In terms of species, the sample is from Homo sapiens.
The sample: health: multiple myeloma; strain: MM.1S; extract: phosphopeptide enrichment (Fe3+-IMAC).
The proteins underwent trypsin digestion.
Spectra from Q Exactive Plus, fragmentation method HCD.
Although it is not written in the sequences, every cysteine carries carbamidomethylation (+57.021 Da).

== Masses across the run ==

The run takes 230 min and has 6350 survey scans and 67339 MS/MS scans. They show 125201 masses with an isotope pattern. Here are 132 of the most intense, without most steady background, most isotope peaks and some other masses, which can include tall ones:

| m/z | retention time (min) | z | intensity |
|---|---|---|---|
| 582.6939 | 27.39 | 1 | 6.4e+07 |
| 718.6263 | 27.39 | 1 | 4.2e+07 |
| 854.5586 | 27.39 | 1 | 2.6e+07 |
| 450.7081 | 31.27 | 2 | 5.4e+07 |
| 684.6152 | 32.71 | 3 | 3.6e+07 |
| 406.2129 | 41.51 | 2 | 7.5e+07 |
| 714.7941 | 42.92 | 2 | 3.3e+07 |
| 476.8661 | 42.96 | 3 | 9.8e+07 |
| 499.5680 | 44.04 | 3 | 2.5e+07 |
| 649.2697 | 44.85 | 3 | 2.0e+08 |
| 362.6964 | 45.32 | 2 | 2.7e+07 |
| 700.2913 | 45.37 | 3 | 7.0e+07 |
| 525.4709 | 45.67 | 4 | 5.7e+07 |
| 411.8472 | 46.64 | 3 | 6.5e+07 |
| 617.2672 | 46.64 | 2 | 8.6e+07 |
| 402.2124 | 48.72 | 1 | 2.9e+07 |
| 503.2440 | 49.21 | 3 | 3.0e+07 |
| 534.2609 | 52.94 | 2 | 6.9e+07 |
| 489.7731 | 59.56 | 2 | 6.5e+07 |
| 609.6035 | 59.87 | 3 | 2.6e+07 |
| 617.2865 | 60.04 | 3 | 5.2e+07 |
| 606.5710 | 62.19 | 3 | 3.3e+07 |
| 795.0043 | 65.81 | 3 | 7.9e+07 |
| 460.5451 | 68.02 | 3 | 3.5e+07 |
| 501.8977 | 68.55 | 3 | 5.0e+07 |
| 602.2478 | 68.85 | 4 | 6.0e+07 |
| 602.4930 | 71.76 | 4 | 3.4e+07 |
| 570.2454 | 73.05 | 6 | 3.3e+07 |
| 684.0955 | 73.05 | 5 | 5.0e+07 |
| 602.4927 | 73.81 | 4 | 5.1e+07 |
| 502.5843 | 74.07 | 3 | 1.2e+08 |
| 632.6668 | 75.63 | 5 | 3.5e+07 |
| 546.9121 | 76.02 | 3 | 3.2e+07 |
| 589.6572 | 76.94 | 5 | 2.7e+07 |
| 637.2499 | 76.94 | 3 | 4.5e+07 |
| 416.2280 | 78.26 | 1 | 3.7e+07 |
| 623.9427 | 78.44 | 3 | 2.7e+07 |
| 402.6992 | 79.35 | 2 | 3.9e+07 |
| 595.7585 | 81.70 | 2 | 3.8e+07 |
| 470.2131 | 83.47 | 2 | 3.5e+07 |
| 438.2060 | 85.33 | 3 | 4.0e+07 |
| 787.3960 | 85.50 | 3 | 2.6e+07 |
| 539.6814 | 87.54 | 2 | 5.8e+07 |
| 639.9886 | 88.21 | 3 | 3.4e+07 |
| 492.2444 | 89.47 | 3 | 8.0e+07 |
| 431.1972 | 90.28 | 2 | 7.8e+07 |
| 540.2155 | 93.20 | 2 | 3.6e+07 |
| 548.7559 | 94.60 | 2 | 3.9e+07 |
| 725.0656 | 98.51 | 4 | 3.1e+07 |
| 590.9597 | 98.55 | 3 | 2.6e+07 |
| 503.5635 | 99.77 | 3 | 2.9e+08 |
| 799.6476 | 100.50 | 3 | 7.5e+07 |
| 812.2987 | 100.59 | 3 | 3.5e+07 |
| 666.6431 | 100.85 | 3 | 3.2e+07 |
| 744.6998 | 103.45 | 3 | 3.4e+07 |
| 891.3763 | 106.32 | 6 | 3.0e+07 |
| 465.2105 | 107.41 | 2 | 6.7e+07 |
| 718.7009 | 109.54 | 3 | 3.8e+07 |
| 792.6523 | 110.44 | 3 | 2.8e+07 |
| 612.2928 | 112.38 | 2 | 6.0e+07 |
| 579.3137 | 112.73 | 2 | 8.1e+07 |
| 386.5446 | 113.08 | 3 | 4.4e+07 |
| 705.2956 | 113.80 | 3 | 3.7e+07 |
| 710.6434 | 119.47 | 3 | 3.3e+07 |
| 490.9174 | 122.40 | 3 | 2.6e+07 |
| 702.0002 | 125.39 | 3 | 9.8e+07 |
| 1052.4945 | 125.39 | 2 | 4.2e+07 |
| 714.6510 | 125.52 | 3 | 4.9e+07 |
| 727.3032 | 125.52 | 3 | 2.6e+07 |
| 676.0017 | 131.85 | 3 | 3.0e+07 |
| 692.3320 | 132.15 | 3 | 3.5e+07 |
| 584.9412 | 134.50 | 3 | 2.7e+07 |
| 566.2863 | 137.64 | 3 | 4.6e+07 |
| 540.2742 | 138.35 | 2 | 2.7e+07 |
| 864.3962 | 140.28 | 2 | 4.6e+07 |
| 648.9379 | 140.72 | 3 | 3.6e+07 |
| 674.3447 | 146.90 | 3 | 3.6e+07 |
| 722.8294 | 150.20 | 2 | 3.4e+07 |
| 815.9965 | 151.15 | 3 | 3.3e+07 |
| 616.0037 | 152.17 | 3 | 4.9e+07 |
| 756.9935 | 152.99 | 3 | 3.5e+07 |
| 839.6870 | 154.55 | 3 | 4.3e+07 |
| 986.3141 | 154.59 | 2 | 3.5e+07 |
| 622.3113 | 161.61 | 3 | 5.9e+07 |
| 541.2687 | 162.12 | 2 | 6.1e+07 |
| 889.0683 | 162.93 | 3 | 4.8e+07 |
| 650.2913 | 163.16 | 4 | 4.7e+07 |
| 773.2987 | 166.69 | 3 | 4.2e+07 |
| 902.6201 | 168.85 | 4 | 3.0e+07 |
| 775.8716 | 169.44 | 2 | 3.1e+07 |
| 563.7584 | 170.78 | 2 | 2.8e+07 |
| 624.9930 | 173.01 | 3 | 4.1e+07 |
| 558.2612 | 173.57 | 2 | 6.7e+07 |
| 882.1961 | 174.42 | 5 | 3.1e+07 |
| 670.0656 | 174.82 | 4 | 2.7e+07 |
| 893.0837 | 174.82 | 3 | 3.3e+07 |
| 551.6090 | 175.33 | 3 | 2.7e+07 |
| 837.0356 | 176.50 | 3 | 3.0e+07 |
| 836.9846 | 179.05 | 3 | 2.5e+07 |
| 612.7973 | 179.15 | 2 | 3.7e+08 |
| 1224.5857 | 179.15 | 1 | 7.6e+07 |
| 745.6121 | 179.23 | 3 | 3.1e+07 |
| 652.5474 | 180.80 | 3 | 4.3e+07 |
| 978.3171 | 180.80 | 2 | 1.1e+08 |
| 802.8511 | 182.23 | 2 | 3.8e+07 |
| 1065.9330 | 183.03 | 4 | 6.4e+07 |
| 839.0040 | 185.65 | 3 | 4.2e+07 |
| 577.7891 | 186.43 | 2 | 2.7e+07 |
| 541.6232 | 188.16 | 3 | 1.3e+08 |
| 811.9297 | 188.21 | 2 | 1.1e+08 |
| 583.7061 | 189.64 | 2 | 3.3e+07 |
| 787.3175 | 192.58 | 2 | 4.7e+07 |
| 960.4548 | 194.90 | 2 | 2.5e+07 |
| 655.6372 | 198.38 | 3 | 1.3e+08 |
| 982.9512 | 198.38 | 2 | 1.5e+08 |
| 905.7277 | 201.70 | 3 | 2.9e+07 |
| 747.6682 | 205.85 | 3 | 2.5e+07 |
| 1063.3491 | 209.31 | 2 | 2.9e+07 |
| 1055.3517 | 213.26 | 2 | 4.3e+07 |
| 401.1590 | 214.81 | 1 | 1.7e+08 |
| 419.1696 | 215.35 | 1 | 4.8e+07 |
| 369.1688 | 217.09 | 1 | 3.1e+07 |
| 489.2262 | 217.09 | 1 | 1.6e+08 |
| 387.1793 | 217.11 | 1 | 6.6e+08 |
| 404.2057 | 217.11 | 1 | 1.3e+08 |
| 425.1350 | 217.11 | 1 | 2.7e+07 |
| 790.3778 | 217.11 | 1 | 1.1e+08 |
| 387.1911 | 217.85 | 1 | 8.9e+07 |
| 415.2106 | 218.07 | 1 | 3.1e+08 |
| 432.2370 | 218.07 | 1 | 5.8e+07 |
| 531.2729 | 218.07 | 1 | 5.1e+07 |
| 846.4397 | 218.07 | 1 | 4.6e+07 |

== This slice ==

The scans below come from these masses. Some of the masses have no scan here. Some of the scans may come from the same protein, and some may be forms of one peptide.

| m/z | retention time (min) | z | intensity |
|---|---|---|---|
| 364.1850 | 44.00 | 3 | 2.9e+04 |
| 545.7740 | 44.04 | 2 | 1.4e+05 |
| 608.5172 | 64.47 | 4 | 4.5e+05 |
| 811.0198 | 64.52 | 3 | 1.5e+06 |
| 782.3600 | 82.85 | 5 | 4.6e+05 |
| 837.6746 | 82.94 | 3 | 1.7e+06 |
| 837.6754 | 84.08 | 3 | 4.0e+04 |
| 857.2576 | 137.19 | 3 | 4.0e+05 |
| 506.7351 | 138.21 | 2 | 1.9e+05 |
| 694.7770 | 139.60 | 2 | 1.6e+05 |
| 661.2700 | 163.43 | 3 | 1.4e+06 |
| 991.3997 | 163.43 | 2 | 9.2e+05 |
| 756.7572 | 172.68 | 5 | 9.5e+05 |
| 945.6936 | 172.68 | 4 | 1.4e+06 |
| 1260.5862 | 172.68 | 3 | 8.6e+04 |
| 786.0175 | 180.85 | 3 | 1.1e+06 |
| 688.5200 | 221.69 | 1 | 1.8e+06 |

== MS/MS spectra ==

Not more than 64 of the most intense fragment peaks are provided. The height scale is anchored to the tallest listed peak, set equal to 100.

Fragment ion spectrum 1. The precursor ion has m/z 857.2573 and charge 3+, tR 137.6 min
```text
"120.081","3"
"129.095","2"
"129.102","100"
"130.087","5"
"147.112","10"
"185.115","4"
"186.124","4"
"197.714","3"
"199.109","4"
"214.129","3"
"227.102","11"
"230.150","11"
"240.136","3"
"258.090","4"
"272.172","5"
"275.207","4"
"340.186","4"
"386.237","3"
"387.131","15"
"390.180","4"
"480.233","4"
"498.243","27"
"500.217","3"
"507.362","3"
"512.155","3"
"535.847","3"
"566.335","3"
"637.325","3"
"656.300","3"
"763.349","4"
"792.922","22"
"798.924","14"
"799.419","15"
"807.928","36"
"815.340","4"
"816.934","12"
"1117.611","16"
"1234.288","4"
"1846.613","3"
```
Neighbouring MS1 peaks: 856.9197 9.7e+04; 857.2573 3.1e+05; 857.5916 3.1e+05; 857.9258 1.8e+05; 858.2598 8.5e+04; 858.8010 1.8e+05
Ranking: none found

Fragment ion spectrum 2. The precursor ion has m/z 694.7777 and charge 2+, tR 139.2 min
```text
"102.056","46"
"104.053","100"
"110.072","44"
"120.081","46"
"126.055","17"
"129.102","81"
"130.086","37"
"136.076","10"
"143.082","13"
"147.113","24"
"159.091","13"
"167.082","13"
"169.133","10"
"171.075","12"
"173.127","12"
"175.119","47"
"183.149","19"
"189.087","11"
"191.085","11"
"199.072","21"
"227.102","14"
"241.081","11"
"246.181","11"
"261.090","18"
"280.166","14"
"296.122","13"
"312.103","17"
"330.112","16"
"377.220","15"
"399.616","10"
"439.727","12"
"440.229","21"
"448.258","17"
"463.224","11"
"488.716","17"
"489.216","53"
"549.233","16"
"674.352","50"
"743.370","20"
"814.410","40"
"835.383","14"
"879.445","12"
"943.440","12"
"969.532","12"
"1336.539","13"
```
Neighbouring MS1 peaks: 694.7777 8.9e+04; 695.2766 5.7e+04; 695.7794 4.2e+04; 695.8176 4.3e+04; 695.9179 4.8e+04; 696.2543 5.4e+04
Ranking:
  ESMEAS[Phospho]PEAMVK	99%
Protein: MAP7 domain-containing protein 3 (MAP7D3, Q8IWC1)
What each peak is: immonium M at 104.053, y(1)-H2O at 129.102, y(6) at 674.352, a(1) at 102.056, y(8)-H3PO4 at 814.410, y(1)-NH3 at 130.086, y(1) at 147.113, b(2)-H2O at 199.072, y(7)-H3PO4 at 743.370, int(ME) at 261.090, y(4) at 448.258, b(3)-H2O at 330.112, y(3) at 377.220, int(PE) at 227.102, a(2) at 189.087, y(2) at 246.181

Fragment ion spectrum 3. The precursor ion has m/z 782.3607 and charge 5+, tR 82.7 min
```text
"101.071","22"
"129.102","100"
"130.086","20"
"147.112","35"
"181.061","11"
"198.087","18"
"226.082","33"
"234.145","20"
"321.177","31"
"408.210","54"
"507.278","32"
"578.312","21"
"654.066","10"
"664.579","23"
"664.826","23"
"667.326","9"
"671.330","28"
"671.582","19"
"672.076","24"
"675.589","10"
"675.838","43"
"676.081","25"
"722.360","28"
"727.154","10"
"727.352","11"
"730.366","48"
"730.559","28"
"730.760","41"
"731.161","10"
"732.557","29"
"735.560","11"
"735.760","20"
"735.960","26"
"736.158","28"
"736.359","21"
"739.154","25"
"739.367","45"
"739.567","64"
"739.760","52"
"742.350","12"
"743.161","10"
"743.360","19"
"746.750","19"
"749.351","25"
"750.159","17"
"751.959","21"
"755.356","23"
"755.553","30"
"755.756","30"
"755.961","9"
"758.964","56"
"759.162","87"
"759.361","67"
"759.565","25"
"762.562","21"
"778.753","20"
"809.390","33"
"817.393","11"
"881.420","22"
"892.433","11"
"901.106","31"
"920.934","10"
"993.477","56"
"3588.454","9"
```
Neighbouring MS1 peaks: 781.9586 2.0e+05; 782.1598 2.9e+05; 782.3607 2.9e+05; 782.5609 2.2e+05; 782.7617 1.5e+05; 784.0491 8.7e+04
Ranking: unidentified

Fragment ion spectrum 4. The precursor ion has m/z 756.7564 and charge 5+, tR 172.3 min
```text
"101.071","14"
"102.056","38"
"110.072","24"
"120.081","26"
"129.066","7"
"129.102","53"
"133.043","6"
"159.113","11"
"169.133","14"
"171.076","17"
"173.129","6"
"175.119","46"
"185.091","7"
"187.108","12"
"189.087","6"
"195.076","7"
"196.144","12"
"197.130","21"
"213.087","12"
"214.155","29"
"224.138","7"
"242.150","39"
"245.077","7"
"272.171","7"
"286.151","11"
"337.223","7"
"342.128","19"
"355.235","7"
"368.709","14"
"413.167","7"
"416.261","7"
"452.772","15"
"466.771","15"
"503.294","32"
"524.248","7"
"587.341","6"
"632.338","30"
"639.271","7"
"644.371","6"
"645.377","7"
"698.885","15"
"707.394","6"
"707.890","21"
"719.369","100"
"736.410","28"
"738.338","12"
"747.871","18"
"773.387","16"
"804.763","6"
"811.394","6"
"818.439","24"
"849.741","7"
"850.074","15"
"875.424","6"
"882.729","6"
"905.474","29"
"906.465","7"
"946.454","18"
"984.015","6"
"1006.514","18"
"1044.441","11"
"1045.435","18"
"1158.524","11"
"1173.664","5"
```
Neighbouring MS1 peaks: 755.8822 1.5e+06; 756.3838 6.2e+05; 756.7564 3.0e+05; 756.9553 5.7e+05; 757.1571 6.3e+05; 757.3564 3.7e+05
Ranking:
  KTQQLHPVLQKPS[Phospho]VFGNDSDDDDETSVSESLQR	60%
  KTQQLHPVLQKPSVFGNDS[Phospho]DDDDETSVSESLQR	25%
Protein: Nuclear speckle splicing regulatory protein 1 (NSRP1, Q9H0G5)
What each peak is for the leading candidate: y(6) at 719.369, y(1) at 175.119, int(QL) at 242.150, immonium E at 102.056, y(4) at 503.294, y(5) at 632.338, int(QL-CO) at 214.155, y(8) at 905.474, b(6) at 736.410, immonium F at 120.081, y(7) at 818.439, immonium H at 110.072, int(PV) at 197.130, y(9) at 1006.514, int(TS-H2O) at 171.076, b(8)²⁺ at 466.771, immonium Q at 101.071, int(PV-CO) at 169.133, b(6)²⁺ at 368.709, int(SV) at 187.108, int(SV-CO) at 159.113, y(2)-NH3 at 286.151, int(DE) at 245.077, y(3) at 416.261, b(10)²⁺ at 587.341, int(TS) at 189.087, b(10) at 1173.664

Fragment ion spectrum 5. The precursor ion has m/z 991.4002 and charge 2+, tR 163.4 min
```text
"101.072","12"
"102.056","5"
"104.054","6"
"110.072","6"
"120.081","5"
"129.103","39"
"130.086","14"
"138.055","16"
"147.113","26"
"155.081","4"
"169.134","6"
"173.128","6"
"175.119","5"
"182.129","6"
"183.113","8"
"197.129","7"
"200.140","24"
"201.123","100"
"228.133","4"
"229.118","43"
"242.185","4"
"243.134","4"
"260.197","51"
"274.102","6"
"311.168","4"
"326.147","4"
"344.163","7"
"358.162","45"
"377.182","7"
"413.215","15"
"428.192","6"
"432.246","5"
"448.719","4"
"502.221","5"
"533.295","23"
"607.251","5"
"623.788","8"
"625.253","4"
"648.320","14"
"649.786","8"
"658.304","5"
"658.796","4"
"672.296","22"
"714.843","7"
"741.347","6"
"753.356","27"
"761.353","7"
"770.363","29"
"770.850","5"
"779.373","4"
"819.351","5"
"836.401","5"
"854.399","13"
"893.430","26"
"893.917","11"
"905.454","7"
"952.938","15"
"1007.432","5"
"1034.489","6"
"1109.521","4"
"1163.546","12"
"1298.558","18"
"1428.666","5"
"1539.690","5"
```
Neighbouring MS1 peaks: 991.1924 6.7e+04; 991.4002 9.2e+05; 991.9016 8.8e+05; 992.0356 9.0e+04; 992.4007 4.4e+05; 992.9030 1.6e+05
Ranking:
  DIEIS[Phospho]T[Phospho]EEEKDTGDLK	99%
Protein: La-related protein 7 (LARP7, Q4G0J3)
What each peak is: a(2) at 201.123, y(2) at 260.197, b(3) at 358.162, b(2) at 229.118, y(1)-H2O at 129.103, y(1) at 147.113, y(5) at 533.295, y(1)-NH3 at 130.086, y(6) at 648.320, y(10) at 1163.546, y(11)-H3PO4²⁺ at 623.788, y(8) at 905.454, int(DTG) at 274.102, immonium E at 102.056, y(4) at 432.246, y(2)-H2O at 242.185, int(IE) at 243.134

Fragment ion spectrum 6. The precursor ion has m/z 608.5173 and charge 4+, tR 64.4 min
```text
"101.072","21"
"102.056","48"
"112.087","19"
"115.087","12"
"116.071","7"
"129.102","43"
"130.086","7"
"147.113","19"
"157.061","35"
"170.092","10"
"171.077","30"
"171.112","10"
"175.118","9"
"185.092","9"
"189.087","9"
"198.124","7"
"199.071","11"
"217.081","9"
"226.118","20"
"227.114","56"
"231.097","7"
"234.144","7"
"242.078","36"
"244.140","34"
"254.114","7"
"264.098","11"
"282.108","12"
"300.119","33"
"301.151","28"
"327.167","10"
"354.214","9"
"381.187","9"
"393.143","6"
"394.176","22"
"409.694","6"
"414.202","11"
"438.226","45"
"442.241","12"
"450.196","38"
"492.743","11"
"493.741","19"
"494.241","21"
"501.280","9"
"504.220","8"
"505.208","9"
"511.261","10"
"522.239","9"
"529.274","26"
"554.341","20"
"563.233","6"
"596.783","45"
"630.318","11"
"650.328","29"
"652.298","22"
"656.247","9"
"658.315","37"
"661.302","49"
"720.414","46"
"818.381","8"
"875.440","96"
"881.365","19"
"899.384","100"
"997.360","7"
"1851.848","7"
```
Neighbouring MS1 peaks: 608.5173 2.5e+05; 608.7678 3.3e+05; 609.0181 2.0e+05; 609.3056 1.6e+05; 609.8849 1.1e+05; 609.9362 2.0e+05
Ranking:
  SRPTSEGS[Phospho]DIESTEPQKQCSK	99%
Protein: La-related protein 7 (LARP7, Q4G0J3)
What each peak is: b(9)-H3PO4 at 899.384, y(7) at 875.440, b(2)-NH3 at 227.114, y(11)²⁺ at 661.302, immonium E at 102.056, y(7)²⁺ at 438.226, y(10)²⁺ at 596.783, y(1)-H2O at 129.102, b(9)-H3PO4²⁺ at 450.196, b(6) at 658.315, b(2) at 244.140, int(TS-H2O) at 171.077, y(5) at 650.328, b(5) at 529.274, y(3) at 394.176, y(11)-H2O²⁺ at 652.298, y(8)-H2O²⁺ isotope at 494.241, immonium Q at 101.072, int(PQ) at 226.118, y(8)-H2O²⁺ at 493.741, y(1) at 147.113, immonium R-NH3 at 112.087, b(4) at 442.241, a(6) at 630.318, int(SE-H2O) at 199.071, b(5)-H2O at 511.261, y(4)-NH3 at 505.208, int(SE) at 217.081, int(PQK) at 354.214, y(4) at 522.239, int(TS) at 189.087, a(5) at 501.280, y(6)-NH3²⁺ at 381.187, y(4)-H2O at 504.220, y(1)-NH3 at 130.086, y(2) at 234.144, int(TE) at 231.097, int(PQ-CO) at 198.124, b(9) at 997.360

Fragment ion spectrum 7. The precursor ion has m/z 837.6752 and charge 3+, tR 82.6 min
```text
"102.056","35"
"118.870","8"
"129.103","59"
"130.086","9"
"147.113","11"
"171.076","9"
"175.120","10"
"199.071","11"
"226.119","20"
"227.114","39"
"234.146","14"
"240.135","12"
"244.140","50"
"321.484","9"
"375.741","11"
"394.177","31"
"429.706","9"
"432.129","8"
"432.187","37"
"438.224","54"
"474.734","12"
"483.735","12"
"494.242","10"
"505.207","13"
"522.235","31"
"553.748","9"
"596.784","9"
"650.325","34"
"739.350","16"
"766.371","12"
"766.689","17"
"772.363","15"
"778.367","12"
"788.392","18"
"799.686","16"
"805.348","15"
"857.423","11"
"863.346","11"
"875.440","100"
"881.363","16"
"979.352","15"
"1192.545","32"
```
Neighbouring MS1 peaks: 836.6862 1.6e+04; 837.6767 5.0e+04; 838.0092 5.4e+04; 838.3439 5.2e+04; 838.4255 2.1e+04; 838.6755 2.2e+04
Ranking:
  SRPTS[Phospho]EGS[Phospho]DIESTEPQKQCSK	50%
  SRPT[Phospho]SEGS[Phospho]DIESTEPQKQCSK	25%
  SRPT[Phospho]S[Phospho]EGSDIESTEPQKQCSK	15%
Protein: La-related protein 7 (LARP7, Q4G0J3)
What each peak is for the leading candidate: y(7) at 875.440, y(1)-H2O at 129.103, y(7)²⁺ at 438.224, b(2) at 244.140, b(2)-NH3 at 227.114, immonium E at 102.056, y(5) at 650.325, y(3) at 394.177, y(4) at 522.235, int(PQ) at 226.119, b(9)-H3PO4 at 979.352, y(2) at 234.146, y(4)-NH3 at 505.207, y(7)-H2O at 857.423, y(1) at 147.113, y(10)²⁺ at 596.784, y(1)-NH3 at 130.086, y(7)-NH3²⁺ at 429.706

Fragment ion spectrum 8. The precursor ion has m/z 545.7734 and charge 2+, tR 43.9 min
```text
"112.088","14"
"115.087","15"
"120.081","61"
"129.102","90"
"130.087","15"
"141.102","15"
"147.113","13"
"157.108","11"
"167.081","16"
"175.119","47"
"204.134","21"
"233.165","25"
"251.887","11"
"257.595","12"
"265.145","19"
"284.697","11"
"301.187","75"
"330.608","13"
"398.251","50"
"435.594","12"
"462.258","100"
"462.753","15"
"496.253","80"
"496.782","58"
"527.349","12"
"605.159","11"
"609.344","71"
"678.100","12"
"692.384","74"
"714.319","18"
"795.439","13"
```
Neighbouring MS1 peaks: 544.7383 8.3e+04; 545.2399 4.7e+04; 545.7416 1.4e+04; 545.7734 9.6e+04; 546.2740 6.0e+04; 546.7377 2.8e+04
Ranking:
  RGLAPNT[Phospho]PGK	99%
Protein: Protein regulator of cytokinesis 1 (PRC1, O43663)
What each peak is: y(1)-H2O at 129.102, y(3) at 301.187, b(7)-H3PO4 at 692.384, b(6) at 609.344, parent-H3PO4²⁺ at 496.782, b(4) at 398.251, y(2) at 204.134, y(1)-NH3 at 130.087, immonium R-NH3 at 112.088, y(1) at 147.113

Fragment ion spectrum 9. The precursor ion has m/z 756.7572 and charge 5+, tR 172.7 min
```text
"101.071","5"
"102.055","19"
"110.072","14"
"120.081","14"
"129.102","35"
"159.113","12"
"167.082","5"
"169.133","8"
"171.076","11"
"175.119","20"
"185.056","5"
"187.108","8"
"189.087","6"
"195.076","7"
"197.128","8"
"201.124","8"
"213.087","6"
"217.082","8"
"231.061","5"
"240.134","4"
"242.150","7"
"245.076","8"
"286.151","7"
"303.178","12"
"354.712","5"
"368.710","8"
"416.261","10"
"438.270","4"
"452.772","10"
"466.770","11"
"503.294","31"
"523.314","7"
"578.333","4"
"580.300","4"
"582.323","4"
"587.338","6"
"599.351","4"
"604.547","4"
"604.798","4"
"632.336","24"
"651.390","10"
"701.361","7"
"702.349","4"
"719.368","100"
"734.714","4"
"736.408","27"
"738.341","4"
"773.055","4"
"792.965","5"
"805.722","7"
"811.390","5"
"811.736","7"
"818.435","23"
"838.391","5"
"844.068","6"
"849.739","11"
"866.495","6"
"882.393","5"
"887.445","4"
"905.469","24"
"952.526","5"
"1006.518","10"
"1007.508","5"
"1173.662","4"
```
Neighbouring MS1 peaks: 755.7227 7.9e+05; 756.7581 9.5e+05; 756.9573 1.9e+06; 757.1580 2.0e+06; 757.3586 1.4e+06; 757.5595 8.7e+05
Ranking:
  KTQQLHPVLQKPSVFGNDS[Phospho]DDDDETSVSESLQR	95%
Protein: Nuclear speckle splicing regulatory protein 1 (NSRP1, Q9H0G5)
What each peak is: y(6) at 719.368, y(4) at 503.294, b(6) at 736.408, y(8) at 905.469, y(5) at 632.336, y(7) at 818.435, y(1) at 175.119, immonium E at 102.055, immonium H at 110.072, immonium F at 120.081, y(2) at 303.178, int(SV-CO) at 159.113, b(8)²⁺ at 466.770, int(TS-H2O) at 171.076, b(11)²⁺ at 651.390, y(9) at 1006.518, y(3) at 416.261, b(6)²⁺ at 368.710, int(SL) at 201.124, int(PV) at 197.128, int(DE) at 245.076, int(SV) at 187.108, int(SE) at 217.082, int(PV-CO) at 169.133, int(QL) at 242.150, y(2)-NH3 at 286.151, b(9)²⁺ at 523.314, b(21)³⁺ at 805.722, y(6)-H2O at 701.361, b(22)³⁺ at 844.068, int(TS) at 189.087, b(10)²⁺ at 587.338, b(15)²⁺ at 866.495, int(DD) at 231.061, b(14)²⁺ at 792.965, b(23)³⁺ at 882.393, immonium Q at 101.071, b(5) at 599.351, b(10) at 1173.662, y(6)-NH3 at 702.349, b(10)-H2O²⁺ at 578.333, b(5)-NH3 at 582.323, int(PVLQ) at 438.270

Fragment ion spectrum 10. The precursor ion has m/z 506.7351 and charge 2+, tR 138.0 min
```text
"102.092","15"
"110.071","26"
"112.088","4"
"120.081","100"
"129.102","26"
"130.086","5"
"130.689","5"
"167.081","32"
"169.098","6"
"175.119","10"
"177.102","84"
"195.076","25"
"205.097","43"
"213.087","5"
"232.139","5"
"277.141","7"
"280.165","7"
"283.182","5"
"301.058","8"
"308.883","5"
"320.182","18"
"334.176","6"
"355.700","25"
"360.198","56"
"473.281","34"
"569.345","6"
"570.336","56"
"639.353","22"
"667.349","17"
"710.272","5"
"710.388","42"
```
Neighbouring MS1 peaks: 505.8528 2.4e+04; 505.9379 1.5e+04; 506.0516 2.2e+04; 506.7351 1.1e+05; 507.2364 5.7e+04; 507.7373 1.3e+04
Ranking:
  GFAS[Phospho]PLGAGR	99%
Protein: CDK5 and ABL1 enzyme substrate 1 (CABLES1, Q8TDN4)
What each peak is: immonium F at 120.081, a(2) at 177.102, y(4) at 360.198, y(6) at 570.336, b(2) at 205.097, y(8)-H3PO4 at 710.388, y(5) at 473.281, y(8)-H3PO4²⁺ at 355.700, y(7)-H3PO4 at 639.353, y(7)-H3PO4²⁺ at 320.182, y(1) at 175.119, y(2) at 232.139, immonium R-NH3 at 112.088

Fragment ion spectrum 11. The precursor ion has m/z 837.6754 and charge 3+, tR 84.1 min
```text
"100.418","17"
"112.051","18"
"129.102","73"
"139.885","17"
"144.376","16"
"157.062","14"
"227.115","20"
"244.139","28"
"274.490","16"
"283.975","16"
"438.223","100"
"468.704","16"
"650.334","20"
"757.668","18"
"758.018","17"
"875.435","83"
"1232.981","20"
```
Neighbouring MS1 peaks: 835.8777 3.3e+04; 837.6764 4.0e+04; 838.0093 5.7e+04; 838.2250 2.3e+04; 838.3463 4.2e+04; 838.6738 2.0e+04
Ranking:
  SRPTSEGS[Phospho]DIES[Phospho]TEPQKQCSK	15%
  SRPTS[Phospho]EGS[Phospho]DIESTEPQKQCSK	10%
  SRPTS[Phospho]EGSDIES[Phospho]TEPQKQCSK	10%
  SRPT[Phospho]SEGS[Phospho]DIESTEPQKQCSK	5%
  something else	60%
Protein: La-related protein 7 (LARP7, Q4G0J3), if the peptide is right
What each peak is for the leading candidate: y(7)²⁺ at 438.223, y(7) at 875.435, y(1)-H2O at 129.102, b(2) at 244.139, y(5) at 650.334, b(2)-NH3 at 227.115

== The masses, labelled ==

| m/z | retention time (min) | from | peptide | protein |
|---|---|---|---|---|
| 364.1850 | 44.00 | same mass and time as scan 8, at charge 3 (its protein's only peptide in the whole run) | RGLAPNT[Phospho]PGK | PRC1 (rests on one peptide) |
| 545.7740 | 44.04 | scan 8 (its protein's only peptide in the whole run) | RGLAPNT[Phospho]PGK | PRC1 (rests on one peptide) |
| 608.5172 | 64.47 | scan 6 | SRPTSEGS[Phospho]DIESTEPQKQCSK | LARP7 |
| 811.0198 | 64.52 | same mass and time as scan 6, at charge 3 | SRPTSEGS[Phospho]DIESTEPQKQCSK | LARP7 |
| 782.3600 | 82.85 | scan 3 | unknown | - |
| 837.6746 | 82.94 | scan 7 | SRPTS[Phospho]EGS[Phospho]DIESTEPQKQCSK (site uncertain) | LARP7 |
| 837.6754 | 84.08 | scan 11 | SRPTSEGS[Phospho]DIES[Phospho]TEPQKQCSK (only a guess) | LARP7, if the peptide is right |
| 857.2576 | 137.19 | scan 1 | unknown | - |
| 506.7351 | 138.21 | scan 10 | GFAS[Phospho]PLGAGR | CABLES1 |
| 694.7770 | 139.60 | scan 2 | ESMEAS[Phospho]PEAMVK | MAP7D3 |
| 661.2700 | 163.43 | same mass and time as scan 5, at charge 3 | DIEIS[Phospho]T[Phospho]EEEKDTGDLK | LARP7 |
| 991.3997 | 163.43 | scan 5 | DIEIS[Phospho]T[Phospho]EEEKDTGDLK | LARP7 |
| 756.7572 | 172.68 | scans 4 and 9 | KTQQLHPVLQKPSVFGNDS[Phospho]DDDDETSVSESLQR | NSRP1 |
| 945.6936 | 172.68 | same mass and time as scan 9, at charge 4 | KTQQLHPVLQKPSVFGNDS[Phospho]DDDDETSVSESLQR | NSRP1 |
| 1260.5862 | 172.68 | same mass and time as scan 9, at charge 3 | KTQQLHPVLQKPSVFGNDS[Phospho]DDDDETSVSESLQR | NSRP1 |
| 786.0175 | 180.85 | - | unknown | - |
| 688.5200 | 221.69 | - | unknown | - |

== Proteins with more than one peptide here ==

- Scans 5, 6 and 7: 2 peptides of La-related protein 7 (LARP7, Q4G0J3). These scans cover residues 254-274 and 333-348 of its 582 residues. Scan 11 may belong here too.